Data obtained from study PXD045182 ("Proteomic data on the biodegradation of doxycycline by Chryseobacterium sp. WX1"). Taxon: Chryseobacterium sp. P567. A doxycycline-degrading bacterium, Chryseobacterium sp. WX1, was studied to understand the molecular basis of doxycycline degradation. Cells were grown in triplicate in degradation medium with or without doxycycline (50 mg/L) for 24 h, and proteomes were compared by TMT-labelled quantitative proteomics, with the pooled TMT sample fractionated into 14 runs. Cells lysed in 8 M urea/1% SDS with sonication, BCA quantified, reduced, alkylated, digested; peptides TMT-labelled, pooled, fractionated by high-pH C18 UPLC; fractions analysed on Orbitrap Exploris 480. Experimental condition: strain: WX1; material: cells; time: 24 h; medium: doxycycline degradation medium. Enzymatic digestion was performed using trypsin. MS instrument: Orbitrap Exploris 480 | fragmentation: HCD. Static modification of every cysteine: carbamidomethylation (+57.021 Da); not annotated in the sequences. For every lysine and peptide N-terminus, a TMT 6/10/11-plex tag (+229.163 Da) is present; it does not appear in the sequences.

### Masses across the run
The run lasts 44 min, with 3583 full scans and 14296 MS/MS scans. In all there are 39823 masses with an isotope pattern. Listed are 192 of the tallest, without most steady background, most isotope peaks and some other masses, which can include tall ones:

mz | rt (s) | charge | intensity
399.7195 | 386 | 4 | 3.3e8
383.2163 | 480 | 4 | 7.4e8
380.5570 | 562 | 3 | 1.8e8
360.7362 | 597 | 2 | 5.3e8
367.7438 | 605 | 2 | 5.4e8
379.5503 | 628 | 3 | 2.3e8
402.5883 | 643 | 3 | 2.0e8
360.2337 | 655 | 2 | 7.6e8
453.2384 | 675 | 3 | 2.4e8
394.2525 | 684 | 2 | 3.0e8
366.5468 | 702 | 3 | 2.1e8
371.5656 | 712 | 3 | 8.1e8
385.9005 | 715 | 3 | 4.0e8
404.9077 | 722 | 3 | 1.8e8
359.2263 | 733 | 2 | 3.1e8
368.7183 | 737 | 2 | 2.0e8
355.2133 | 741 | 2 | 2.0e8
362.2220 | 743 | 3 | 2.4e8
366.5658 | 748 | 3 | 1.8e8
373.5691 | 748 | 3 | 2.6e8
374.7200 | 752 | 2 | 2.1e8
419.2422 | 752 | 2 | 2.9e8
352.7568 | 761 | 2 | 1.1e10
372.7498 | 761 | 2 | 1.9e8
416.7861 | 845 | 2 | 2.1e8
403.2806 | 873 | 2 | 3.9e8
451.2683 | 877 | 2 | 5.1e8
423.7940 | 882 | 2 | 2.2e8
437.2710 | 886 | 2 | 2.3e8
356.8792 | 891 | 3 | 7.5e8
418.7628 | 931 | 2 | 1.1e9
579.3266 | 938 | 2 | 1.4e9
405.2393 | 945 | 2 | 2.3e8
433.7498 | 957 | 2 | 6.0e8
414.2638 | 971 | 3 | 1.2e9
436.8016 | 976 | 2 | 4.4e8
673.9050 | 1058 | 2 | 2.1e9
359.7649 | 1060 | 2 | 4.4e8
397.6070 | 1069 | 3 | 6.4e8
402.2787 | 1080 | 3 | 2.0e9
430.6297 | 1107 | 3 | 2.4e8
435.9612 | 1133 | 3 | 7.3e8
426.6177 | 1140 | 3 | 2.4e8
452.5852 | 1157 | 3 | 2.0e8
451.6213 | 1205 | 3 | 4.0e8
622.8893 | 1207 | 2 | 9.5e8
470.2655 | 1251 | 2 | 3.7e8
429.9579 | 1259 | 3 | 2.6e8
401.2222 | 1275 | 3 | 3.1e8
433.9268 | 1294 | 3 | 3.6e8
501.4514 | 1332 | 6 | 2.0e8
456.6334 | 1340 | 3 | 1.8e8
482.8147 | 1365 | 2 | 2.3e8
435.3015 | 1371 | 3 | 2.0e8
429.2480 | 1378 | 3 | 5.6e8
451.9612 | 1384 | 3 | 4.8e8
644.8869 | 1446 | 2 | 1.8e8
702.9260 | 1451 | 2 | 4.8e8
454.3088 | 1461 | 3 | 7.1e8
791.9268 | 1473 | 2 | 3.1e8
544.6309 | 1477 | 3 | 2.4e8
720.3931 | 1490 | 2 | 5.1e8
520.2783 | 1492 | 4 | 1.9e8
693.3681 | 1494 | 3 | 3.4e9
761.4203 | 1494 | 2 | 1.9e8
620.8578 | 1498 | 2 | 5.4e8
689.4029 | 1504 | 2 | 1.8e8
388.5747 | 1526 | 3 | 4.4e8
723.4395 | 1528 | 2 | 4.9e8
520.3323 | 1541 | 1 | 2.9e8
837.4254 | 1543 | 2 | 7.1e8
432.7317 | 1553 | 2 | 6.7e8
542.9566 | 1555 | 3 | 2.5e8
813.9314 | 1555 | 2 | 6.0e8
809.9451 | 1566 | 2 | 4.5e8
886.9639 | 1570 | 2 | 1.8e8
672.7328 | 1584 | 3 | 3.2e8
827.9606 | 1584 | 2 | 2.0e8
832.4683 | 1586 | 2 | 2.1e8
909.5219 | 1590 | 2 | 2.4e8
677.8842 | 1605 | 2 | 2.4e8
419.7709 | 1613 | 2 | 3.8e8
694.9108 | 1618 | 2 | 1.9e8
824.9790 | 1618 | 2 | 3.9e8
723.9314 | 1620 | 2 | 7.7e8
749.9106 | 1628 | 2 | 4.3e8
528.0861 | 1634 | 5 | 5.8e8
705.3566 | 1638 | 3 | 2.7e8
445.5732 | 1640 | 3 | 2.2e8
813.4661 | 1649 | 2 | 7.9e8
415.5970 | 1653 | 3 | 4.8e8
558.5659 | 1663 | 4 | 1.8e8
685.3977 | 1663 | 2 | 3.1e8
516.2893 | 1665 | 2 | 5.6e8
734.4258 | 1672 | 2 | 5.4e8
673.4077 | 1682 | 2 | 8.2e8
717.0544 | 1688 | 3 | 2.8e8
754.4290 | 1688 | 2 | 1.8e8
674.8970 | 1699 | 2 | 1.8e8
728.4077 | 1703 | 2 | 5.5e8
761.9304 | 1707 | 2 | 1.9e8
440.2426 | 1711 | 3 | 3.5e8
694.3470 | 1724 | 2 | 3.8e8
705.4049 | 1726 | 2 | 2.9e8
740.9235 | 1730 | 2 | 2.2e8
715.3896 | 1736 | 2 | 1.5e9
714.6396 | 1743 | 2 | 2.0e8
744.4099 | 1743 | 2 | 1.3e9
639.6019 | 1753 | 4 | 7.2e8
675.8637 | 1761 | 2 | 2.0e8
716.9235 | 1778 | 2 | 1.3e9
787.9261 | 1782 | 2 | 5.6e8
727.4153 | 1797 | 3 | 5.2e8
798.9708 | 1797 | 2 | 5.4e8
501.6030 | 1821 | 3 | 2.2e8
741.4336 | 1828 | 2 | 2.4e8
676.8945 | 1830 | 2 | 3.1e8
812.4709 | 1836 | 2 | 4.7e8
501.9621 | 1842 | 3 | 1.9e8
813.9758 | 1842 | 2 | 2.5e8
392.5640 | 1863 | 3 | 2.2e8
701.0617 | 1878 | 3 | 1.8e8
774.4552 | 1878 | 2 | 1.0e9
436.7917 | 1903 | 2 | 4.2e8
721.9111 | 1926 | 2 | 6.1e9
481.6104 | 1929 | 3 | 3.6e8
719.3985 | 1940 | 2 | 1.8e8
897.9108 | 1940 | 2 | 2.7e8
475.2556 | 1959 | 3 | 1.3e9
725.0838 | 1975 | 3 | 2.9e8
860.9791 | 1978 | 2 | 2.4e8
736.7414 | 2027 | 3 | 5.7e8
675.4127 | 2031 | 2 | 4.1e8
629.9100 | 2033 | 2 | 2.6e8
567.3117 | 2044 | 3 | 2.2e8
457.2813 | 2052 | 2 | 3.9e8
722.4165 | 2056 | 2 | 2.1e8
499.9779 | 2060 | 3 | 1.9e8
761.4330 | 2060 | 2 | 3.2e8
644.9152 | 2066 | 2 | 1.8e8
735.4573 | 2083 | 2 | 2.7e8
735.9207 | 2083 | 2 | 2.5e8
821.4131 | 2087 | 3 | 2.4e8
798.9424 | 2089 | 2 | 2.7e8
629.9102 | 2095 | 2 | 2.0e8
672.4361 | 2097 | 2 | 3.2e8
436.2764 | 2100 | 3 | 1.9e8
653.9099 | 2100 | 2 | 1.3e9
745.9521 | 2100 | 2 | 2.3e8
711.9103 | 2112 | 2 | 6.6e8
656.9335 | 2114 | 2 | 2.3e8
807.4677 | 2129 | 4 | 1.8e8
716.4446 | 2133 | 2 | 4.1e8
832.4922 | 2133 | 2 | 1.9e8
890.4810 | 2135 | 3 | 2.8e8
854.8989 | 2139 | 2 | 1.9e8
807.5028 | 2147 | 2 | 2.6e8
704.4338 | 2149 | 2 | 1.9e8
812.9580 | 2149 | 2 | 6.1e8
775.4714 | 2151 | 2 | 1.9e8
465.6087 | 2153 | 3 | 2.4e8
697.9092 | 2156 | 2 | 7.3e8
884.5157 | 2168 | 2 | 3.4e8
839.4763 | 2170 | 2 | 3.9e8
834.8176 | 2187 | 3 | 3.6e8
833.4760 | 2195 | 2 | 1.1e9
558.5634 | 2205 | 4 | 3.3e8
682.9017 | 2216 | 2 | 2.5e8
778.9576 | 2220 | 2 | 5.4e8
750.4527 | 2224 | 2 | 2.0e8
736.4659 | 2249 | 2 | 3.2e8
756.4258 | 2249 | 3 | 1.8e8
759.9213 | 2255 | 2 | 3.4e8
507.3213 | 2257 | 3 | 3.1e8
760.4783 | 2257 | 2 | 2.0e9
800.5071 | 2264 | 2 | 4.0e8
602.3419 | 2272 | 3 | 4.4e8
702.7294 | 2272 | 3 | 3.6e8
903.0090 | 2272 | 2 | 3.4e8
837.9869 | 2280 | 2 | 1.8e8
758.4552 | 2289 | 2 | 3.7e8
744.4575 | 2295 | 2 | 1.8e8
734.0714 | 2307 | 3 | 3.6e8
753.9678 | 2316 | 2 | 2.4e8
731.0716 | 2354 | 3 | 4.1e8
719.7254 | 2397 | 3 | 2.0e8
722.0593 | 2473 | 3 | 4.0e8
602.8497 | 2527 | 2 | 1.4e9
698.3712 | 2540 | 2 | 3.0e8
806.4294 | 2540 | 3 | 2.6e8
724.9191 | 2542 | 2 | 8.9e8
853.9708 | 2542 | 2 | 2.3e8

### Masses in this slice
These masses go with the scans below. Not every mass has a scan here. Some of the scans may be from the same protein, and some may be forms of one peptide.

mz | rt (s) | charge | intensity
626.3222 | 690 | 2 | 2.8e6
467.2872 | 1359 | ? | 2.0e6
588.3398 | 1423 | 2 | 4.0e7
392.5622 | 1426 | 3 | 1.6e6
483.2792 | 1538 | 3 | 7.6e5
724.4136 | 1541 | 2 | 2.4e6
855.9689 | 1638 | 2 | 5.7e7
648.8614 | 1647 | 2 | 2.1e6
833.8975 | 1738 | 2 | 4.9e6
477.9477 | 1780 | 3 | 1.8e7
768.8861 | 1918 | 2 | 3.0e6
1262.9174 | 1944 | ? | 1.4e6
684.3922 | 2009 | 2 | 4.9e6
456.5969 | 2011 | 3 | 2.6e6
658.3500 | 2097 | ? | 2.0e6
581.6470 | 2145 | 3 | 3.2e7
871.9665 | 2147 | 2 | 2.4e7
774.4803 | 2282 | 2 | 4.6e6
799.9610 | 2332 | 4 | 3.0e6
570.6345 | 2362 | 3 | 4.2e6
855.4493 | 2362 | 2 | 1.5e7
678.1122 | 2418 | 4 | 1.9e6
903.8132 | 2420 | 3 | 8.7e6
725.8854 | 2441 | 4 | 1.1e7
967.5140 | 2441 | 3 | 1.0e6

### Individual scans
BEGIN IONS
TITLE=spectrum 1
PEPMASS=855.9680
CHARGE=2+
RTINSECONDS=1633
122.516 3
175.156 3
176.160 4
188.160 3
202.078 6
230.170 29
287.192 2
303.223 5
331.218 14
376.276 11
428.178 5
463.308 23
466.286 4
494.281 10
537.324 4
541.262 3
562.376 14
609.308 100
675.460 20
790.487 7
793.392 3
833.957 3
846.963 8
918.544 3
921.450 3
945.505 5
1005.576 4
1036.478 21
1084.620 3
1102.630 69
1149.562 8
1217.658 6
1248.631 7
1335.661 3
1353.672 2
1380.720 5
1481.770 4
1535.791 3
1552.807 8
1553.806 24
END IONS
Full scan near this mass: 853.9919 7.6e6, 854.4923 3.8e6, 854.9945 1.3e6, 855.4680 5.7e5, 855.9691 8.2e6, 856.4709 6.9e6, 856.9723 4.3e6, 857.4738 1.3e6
Fragment ions:
ion	m/z
y1	376.28
y2	463.31
y3	562.38
y4	675.46
y5	790.49
y6	918.54
y7	1005.58
y8	1102.63
y9	1217.66
y10	1380.72
b1	331.22
b2	494.28
b3	609.31
b5	793.39
b6	921.45
b7	1036.48
b8	1149.56
b9	1248.63
b10	1335.66
y8-H2O	1084.62
a1	303.22
a2	466.29
prec-H2O^2	846.96
DPSQ internal	428.18
PSQDI internal	541.26
intact tag	230.17
Leading candidate: TYDPSQDIVSK (prob. 99%)
Source protein: TonB-dependent receptor (EU348_09535, A0A411DM21, Chryseobacterium indologenes)

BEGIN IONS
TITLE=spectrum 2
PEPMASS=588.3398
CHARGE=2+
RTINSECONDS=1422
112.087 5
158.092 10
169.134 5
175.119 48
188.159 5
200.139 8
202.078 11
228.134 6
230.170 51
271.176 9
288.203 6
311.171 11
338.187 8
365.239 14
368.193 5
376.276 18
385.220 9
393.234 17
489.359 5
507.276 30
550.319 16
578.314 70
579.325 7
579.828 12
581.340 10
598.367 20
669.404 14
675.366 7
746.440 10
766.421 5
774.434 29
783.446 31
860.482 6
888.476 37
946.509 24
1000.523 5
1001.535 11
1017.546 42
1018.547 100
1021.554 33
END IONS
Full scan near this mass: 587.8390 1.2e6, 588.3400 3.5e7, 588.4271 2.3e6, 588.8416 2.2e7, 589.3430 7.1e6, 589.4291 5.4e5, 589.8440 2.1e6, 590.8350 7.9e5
Fragment ions:
ion	m/z
y1	175.12
y2	288.20
y5	598.37
y6	669.40
y7	783.45
b1	393.23
b2	507.28
b3	578.31
b4	675.37
b5	774.43
b6	888.48
y1-NH3	158.09
y2-NH3	271.18
y3-NH3	385.22
y5-NH3	581.34
y7-NH3	766.42
a1	365.24
a3	550.32
a5	746.44
a6	860.48
prec-NH3^2	579.83
NL-CO internal	200.14
NL internal	228.13
PVN internal	311.17
immonium R-NH3	112.09
intact tag	230.17
Leading candidate: YNAPVNLR (prob. 99%)
Source protein: Glutamine--tRNA ligase (EU348_03950, A0A411DJ36, Chryseobacterium indologenes)

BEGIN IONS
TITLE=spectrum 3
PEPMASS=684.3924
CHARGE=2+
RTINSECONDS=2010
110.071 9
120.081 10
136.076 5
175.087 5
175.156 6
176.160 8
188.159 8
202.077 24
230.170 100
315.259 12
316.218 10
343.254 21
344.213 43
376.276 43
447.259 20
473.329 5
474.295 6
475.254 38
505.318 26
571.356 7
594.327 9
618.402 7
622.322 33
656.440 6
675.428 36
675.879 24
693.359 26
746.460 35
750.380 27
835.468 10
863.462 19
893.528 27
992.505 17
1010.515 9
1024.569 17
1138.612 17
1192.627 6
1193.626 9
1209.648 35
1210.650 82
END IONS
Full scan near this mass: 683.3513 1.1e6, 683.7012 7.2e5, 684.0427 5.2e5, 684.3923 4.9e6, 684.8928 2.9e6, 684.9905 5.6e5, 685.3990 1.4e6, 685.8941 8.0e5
Fragment ions:
ion	m/z
y1	376.28
y2	505.32
y3	618.40
y4	675.43
y5	746.46
y6	893.53
y7	1024.57
b1	344.21
b2	475.25
b3	622.32
b4	693.36
b5	750.38
b6	863.46
b7	992.51
a1	316.22
a2	447.26
a3	594.33
a6	835.47
prec-NH3^2	675.88
immonium F	120.08
intact tag	230.17
Leading candidate: NMFAGIEK (prob. 99%)
Source protein: Transcription antitermination protein NusB (EU348_01975, A0A411DHY2, Chryseobacterium indologenes)

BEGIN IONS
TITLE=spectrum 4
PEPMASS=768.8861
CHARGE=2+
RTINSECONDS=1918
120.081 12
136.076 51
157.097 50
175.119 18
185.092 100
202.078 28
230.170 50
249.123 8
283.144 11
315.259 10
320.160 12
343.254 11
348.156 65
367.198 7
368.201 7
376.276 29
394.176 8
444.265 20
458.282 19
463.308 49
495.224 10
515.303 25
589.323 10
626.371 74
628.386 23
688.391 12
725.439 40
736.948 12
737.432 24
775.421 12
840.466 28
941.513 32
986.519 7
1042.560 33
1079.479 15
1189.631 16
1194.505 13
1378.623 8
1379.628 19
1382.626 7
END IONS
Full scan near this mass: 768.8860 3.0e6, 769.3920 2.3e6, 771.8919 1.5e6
Fragment ions:
ion	m/z
y1	175.12
y9	1079.48
y10	1194.51
b1	343.25
b2	458.28
b3	589.32
b4	688.39
b5	775.42
b7	986.52
a1	315.26
intact tag	230.17
Leading candidate: IDMVSPNMNMR (prob. 85%)
Source protein: Glutamine--tRNA ligase (EU348_03950, A0A411DJ36, Chryseobacterium indologenes)

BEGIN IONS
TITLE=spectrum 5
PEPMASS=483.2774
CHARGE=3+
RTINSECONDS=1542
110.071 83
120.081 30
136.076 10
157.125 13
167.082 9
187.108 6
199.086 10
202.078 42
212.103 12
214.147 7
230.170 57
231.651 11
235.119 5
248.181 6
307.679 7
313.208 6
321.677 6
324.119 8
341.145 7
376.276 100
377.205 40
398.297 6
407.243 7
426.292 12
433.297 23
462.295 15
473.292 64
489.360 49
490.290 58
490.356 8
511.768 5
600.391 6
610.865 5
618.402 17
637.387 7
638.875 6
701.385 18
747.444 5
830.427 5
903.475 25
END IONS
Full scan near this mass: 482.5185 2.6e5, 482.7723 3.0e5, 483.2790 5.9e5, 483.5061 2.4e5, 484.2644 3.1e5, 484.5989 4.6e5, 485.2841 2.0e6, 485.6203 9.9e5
Fragment ions:
ion	m/z
y1	376.28
y2	489.36
y3	618.40
y4	747.44
b1	377.21
b2	490.29
b4	701.39
b5	830.43
y3-H2O	600.39
b2-CH4SO	426.29
b4-CH4SO	637.39
a2	462.30
PNE internal	341.15
intact tag	230.17
Leading candidate: M[+15.9949]IPNEEIK (prob. 99%)
Source protein: SRPBCC domain-containing protein (EU348_09795, A0A411DM68, Chryseobacterium indologenes)

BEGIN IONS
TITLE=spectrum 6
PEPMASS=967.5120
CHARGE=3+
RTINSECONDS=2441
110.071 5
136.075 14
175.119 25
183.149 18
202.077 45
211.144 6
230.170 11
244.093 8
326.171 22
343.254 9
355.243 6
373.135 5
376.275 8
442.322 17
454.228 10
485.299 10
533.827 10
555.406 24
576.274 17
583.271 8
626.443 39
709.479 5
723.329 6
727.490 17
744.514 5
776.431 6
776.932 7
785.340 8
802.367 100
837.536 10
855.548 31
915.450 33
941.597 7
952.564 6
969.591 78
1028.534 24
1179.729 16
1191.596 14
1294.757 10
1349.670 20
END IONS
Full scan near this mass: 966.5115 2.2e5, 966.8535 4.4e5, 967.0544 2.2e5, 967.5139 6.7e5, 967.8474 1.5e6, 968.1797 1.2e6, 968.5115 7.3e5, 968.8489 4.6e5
Fragment ions:
ion	m/z
y1	175.12
y5	576.27
y7	802.37
y8	915.45
y9	1028.53
y10	1191.60
y12	1349.67
b1	343.25
b2	442.32
b3	555.41
b4	626.44
b5	727.49
b6	855.55
b7	969.59
b9	1179.73
b10	1294.76
y7-NH3	785.34
b5-H2O	709.48
b6-H2O	837.54
b7-NH3	952.56
a7	941.60
PI-CO internal	183.15
PI internal	211.14
DQ internal	244.09
PID internal	326.17
DQE internal	373.14
PIDQ internal	454.23
PIDQE internal	583.27
immonium Y	136.08
intact tag	230.17
Leading candidate: LVLATQNPIDQEGTYLLPEAQSDR (prob. 99%)
Source protein: MoxR family ATPase (EU348_03875, A0A411DJ11, Chryseobacterium indologenes)

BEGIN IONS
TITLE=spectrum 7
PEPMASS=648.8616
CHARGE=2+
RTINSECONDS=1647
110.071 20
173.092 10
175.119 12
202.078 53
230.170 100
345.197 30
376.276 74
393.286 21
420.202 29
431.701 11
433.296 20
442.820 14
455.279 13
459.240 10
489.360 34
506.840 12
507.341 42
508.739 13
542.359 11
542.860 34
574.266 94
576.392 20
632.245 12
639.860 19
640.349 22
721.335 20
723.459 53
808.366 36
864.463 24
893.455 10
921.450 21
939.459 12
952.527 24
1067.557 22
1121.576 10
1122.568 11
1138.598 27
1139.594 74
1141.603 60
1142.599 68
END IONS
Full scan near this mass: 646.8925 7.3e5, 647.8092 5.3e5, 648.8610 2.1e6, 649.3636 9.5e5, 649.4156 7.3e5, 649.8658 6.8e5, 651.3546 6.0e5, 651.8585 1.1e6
Fragment ions:
ion	m/z
y1	376.28
y2	489.36
y3	576.39
y4	723.46
y6	952.53
b1	345.20
b2	459.24
b3	574.27
b4	721.34
b5	808.37
b6	921.45
a6	893.46
prec-H2O^2	639.86
prec-NH3^2	640.35
intact tag	230.17
Leading candidate: DNDFSIK (prob. 95%)
Source protein: MoxR family ATPase (EU348_03875, A0A411DJ11, Chryseobacterium indologenes)

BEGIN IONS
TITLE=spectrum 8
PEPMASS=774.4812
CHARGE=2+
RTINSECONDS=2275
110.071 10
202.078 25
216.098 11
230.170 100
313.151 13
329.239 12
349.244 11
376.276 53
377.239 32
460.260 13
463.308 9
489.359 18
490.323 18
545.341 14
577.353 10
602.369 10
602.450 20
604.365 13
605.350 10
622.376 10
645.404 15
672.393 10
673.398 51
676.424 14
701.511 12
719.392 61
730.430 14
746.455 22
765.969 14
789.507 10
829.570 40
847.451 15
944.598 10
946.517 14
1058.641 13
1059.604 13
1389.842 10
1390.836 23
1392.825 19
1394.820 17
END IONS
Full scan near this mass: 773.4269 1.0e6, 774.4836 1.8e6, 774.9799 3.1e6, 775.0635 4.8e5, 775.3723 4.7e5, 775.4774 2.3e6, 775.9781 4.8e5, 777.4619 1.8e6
Fragment ions:
ion	m/z
y1	376.28
y2	489.36
y4	701.51
y5	829.57
y6	944.60
y7	1058.64
b1	377.24
b2	490.32
b3	604.37
b4	719.39
b5	847.45
b6	946.52
b7	1059.60
a1	349.24
prec-NH3^2	765.97
intact tag	230.17
Leading candidate: FINN[+0.9840]QVLIK (prob. 99%)
Source protein: a variant or close relative of Transcription antitermination protein NusB (EU348_01975, A0A411DHY2, Chryseobacterium indologenes)

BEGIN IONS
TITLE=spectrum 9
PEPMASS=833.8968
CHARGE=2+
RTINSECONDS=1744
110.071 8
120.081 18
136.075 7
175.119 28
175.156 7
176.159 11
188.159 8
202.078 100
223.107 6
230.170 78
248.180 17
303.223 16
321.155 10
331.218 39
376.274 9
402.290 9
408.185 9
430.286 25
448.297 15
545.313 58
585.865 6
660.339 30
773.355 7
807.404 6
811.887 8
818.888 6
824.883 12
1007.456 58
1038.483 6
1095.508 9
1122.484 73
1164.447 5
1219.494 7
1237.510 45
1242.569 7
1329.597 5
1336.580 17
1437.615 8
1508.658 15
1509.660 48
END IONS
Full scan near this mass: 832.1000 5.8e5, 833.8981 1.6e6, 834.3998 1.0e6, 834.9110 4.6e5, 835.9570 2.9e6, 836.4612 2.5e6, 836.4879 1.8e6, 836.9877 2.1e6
Fragment ions:
ion	m/z
y1	175.12
y7	773.36
y9	1007.46
y10	1122.48
y11	1237.51
y12	1336.58
b1	331.22
b2	430.29
b3	545.31
b4	660.34
b5	807.40
b8	1038.48
b9	1095.51
y2-NH3	321.16
y3-NH3	408.19
y11-H2O	1219.49
a1	303.22
a2	402.29
immonium F	120.08
immonium Y	136.08
intact tag	230.17
Leading candidate: TVN[+0.9840]DFSGSGFSYR (prob. 99%)
Source protein: TonB-dependent receptor (EU348_09535, A0A411DM21, Chryseobacterium indologenes)

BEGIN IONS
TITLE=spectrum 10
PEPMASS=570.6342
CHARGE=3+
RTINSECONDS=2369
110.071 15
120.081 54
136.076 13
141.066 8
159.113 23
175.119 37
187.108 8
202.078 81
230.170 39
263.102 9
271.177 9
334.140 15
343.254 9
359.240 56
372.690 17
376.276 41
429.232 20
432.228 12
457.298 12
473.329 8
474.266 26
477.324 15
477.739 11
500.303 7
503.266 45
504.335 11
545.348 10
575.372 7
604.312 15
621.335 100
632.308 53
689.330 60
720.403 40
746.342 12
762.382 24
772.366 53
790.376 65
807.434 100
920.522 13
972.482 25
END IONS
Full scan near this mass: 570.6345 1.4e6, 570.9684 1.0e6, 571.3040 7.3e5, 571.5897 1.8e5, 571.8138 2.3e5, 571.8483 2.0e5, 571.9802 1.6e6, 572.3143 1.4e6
Fragment ions:
ion	m/z
y1	175.12
y3	359.24
y4	474.27
y5	621.34
y6	720.40
y7	807.43
y8	920.52
b2	432.23
b3	503.27
b4	632.31
b5	689.33
b6	790.38
y2-NH3	271.18
b6-H2O	772.37
b8-H2O	972.48
a4	604.31
a6	762.38
SV-CO internal	159.11
SV internal	187.11
FD internal	263.10
FDA internal	334.14
immonium F	120.08
intact tag	230.17
Leading candidate: DSAEGTLSVFDALR (prob. 99%)
Source protein: NADP-dependent glyceraldehyde-3-phosphate dehydrogenase (EU348_10230, A0A411DMF2, Chryseobacterium indologenes)

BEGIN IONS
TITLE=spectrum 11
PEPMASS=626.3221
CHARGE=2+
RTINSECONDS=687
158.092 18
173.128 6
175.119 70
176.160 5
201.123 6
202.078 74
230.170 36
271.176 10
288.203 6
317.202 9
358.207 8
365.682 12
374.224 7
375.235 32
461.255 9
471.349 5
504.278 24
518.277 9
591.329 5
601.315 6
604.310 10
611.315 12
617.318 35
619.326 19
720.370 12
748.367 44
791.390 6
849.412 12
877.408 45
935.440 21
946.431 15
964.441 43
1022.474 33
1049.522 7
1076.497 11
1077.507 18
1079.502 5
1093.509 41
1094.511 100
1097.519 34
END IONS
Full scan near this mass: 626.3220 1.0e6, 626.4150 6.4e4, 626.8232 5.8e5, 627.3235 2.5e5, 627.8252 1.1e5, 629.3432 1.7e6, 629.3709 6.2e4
Fragment ions:
ion	m/z
y1	175.12
y2	288.20
y3	375.24
y4	504.28
y7	791.39
y9	935.44
b1	317.20
b2	374.22
b3	461.26
b4	518.28
b5	619.33
b6	748.37
b7	877.41
b8	964.44
y1-NH3	158.09
y2-NH3	271.18
y3-NH3	358.21
b5-H2O	601.32
b8-H2O	946.43
a5	591.33
a6	720.37
a7	849.41
prec-H2O^2	617.32
SL-CO internal	173.13
SL internal	201.12
intact tag	230.17
Leading candidate: SGSGTEESLR (prob. 99%)
Source protein: Glutamine--tRNA ligase (EU348_03950, A0A411DJ36, Chryseobacterium indologenes)

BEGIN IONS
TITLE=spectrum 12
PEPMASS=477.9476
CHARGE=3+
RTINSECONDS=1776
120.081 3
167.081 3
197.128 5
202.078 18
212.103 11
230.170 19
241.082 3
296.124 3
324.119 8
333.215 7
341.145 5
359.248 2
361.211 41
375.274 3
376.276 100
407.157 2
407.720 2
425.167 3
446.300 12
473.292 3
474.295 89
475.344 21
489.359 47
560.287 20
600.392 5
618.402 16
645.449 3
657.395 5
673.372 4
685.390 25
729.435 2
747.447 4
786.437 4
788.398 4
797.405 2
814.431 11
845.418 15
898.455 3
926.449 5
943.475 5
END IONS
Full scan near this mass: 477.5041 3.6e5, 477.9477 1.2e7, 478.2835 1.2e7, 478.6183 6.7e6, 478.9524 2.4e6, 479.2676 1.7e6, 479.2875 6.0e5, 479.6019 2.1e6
Relative to scan 5, the neutral mass is about 15.99 Da lighter. Shared peaks include that scan's y1, y2, y3 and y4. Shifted by that mass: that scan's b1 to 361.21, b2 to 474.30, b4 to 685.39, b5 to 814.43.
Fragment ions:
ion	m/z
y1	376.28
y2	489.36
y3	618.40
y4	747.45
b1	361.21
b2	474.30
b4	685.39
b5	814.43
b6	943.48
y1-NH3	359.25
y3-H2O	600.39
y4-H2O	729.44
b5-NH3	797.41
b6-NH3	926.45
a1	333.22
a2	446.30
a4	657.40
a5	786.44
PN internal	212.10
PNE internal	341.15
intact tag	230.17
Leading candidate: MIPNEEIK (prob. 99%)
Source protein: SRPBCC domain-containing protein (EU348_09795, A0A411DM68, Chryseobacterium indologenes)

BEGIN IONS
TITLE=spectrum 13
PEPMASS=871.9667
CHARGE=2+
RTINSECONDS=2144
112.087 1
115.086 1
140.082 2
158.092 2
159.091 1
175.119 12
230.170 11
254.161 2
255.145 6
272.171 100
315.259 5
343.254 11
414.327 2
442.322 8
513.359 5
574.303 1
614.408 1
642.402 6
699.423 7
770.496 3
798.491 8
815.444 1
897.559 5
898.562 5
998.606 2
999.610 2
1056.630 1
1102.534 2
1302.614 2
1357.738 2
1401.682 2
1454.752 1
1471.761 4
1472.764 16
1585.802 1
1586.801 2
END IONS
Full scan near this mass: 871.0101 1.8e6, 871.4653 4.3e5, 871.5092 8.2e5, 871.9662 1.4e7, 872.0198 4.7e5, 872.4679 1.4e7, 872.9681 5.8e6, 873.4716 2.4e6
Fragment ions:
ion	m/z
y1	175.12
y2	272.17
b1	343.25
b2	442.32
b3	513.36
b4	642.40
b5	699.42
b6	798.49
b7	897.56
b8	998.61
b12	1471.76
y1-NH3	158.09
y2-H2O	254.16
y2-NH3	255.15
a1	315.26
a2	414.33
a4	614.41
a6	770.50
immonium R-NH3	112.09
immonium W	159.09
intact tag	230.17
b7 13C	898.56
b8 13C	999.61
Leading candidate: LVAEGVVTGWDDPR (prob. 99%)
Source protein: Glutamine--tRNA ligase (EU348_03950, A0A411DJ36, Chryseobacterium indologenes)

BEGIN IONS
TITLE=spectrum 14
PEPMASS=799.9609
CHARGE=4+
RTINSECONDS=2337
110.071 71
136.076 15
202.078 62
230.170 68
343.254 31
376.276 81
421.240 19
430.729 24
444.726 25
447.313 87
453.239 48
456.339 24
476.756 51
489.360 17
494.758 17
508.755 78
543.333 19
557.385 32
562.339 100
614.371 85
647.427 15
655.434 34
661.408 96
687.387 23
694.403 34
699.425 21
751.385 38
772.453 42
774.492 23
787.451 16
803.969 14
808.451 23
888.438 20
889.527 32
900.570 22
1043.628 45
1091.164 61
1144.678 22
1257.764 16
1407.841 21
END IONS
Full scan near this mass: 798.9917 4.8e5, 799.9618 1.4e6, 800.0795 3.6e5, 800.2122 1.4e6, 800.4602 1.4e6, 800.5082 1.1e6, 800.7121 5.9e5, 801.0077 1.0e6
Fragment ions:
ion	m/z
y1	376.28
y2	447.31
y3	562.34
y4	661.41
y5	774.49
y6	889.53
y16^2	1091.16
b5	751.39
b6	888.44
b6^2	444.73
b7^2	508.76
b18^3	808.45
b5-CH4SO	687.39
PTVK internal	655.43
immonium H	110.07
intact tag	230.17
Leading candidate: M[+15.9949]VSTSHQPTVKPVISLQDIVDAK (prob. 90%)
Source protein: MoxR family ATPase (EU348_03875, A0A411DJ11, Chryseobacterium indologenes)

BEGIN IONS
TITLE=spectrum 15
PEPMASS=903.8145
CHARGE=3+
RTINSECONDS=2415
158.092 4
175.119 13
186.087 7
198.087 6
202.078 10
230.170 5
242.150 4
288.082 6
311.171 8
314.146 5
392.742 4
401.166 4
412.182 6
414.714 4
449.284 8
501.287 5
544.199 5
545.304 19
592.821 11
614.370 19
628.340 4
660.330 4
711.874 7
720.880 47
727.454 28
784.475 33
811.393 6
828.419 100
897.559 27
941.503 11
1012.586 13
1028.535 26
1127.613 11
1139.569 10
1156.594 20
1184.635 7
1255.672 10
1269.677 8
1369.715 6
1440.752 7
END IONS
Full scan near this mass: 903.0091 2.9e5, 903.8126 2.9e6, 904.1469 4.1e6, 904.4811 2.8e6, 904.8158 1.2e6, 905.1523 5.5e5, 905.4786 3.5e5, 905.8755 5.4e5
Fragment ions:
ion	m/z
y1	175.12
y4	545.30
y5	660.33
y7	828.42
y7^2	414.71
y8	941.50
y9	1028.54
y10	1156.59
y11	1269.68
b3	501.29
b4	614.37
b5	727.45
b6	784.48
b7	897.56
b8	1012.59
b9	1127.61
b10	1184.64
b11	1255.67
b12	1369.72
b13	1440.75
y1-NH3	158.09
y7-NH3	811.39
y10-NH3	1139.57
AN internal	186.09
LQ internal	242.15
DDG internal	288.08
GANA internal	314.15
GIDD internal	401.17
PADQ internal	412.18
intact tag	230.17
Leading candidate: PSSLLGIDDGANALQSIPADQIER (prob. 99%)
Source protein: TonB-dependent receptor (EU348_09535, A0A411DM21, Chryseobacterium indologenes)

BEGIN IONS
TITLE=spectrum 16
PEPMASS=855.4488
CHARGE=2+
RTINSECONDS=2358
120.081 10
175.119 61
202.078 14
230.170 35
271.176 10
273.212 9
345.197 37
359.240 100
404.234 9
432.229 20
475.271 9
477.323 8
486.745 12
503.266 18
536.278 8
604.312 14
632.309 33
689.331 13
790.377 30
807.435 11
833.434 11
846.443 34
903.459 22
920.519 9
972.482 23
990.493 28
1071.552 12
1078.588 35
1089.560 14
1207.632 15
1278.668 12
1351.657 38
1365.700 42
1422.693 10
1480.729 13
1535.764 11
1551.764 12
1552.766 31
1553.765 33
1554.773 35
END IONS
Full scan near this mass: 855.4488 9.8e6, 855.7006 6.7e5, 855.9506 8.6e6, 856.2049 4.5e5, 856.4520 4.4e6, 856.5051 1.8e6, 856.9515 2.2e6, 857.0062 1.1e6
Same neutral mass as scan 10, in a different charge state and at about the same time. Shared peaks include that scan's b3, b4, b5, b6, y1, y3, y7 and y8.
Fragment ions:
ion	m/z
y1	175.12
y3	359.24
y7	807.44
y8	920.52
y10	1078.59
y11	1207.63
y12	1278.67
y13	1365.70
b1	345.20
b2	432.23
b3	503.27
b4	632.31
b5	689.33
b6	790.38
b7	903.46
b8	990.49
b9	1089.56
b11	1351.66
b12	1422.69
y2-NH3	271.18
b8-H2O	972.48
b9-H2O	1071.55
a2	404.23
a3	475.27
a4	604.31
prec-H2O^2	846.44
immonium F	120.08
intact tag	230.17
Leading candidate: DSAEGTLSVFDALR (prob. 99%)
Source protein: NADP-dependent glyceraldehyde-3-phosphate dehydrogenase (EU348_10230, A0A411DMF2, Chryseobacterium indologenes)

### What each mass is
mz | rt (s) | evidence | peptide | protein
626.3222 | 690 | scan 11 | SGSGTEESLR | Glutamine--tRNA ligase (A0A411DJ36)
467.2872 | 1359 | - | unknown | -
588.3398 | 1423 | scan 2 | YNAPVNLR | Glutamine--tRNA ligase (A0A411DJ36)
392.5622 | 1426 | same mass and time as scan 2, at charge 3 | YNAPVNLR | Glutamine--tRNA ligase (A0A411DJ36)
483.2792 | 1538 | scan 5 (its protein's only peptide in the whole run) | M[+15.9949]IPNEEIK | SRPBCC domain-containing protein (A0A411DM68) (rests on one peptide)
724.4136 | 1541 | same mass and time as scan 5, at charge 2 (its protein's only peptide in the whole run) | M[+15.9949]IPNEEIK | SRPBCC domain-containing protein (A0A411DM68) (rests on one peptide)
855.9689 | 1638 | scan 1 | TYDPSQDIVSK | TonB-dependent receptor (A0A411DM21)
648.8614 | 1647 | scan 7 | DNDFSIK | MoxR family ATPase (A0A411DJ11)
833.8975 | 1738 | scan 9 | TVN[+0.9840]DFSGSGFSYR | TonB-dependent receptor (A0A411DM21)
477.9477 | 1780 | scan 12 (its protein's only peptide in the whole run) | MIPNEEIK | SRPBCC domain-containing protein (A0A411DM68) (rests on one peptide)
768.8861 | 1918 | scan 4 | IDMVSPNMNMR | Glutamine--tRNA ligase (A0A411DJ36)
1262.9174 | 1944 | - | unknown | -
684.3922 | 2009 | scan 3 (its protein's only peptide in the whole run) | NMFAGIEK | Transcription antitermination protein NusB (A0A411DHY2) (rests on one peptide)
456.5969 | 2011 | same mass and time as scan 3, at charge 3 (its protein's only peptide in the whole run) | NMFAGIEK | Transcription antitermination protein NusB (A0A411DHY2) (rests on one peptide)
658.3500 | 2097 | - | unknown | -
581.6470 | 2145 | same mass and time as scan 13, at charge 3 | LVAEGVVTGWDDPR | Glutamine--tRNA ligase (A0A411DJ36)
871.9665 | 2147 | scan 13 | LVAEGVVTGWDDPR | Glutamine--tRNA ligase (A0A411DJ36)
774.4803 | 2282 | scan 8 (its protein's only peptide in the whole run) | FINN[+0.9840]QVLIK | a variant or close relative of Transcription antitermination protein NusB (A0A411DHY2) (rests on one peptide)
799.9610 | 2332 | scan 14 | M[+15.9949]VSTSHQPTVKPVISLQDIVDAK | MoxR family ATPase (A0A411DJ11)
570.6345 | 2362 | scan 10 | DSAEGTLSVFDALR | NADP-dependent glyceraldehyde-3-phosphate dehydrogenase (A0A411DMF2)
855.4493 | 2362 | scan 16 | DSAEGTLSVFDALR | NADP-dependent glyceraldehyde-3-phosphate dehydrogenase (A0A411DMF2)
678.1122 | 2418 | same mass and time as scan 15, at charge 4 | PSSLLGIDDGANALQSIPADQIER | TonB-dependent receptor (A0A411DM21)
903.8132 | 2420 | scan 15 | PSSLLGIDDGANALQSIPADQIER | TonB-dependent receptor (A0A411DM21)
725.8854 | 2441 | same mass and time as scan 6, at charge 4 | LVLATQNPIDQEGTYLLPEAQSDR | MoxR family ATPase (A0A411DJ11)
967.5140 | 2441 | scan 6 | LVLATQNPIDQEGTYLLPEAQSDR | MoxR family ATPase (A0A411DJ11)

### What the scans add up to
- Scans 1, 9 and 15: 3 peptides of TonB-dependent receptor (EU348_09535, A0A411DM21, Chryseobacterium indologenes). These scans cover residues 149-159, 197-220 and 722-734 of its 860 residues.
- Scans 2, 4, 11 and 13: 4 peptides of Glutamine--tRNA ligase (EU348_03950, A0A411DJ36, Chryseobacterium indologenes). These scans cover residues 58-65, 176-186, 278-291 and 446-455 of its 557 residues.
- Scans 3 and 8: 2 peptides of Transcription antitermination protein NusB (EU348_01975, A0A411DHY2, Chryseobacterium indologenes) or of its close relatives.
- Scans 6, 7 and 14: 3 peptides of MoxR family ATPase (EU348_03875, A0A411DJ11, Chryseobacterium indologenes). These scans cover residues 104-110, 158-181 and 202-224 of its 334 residues.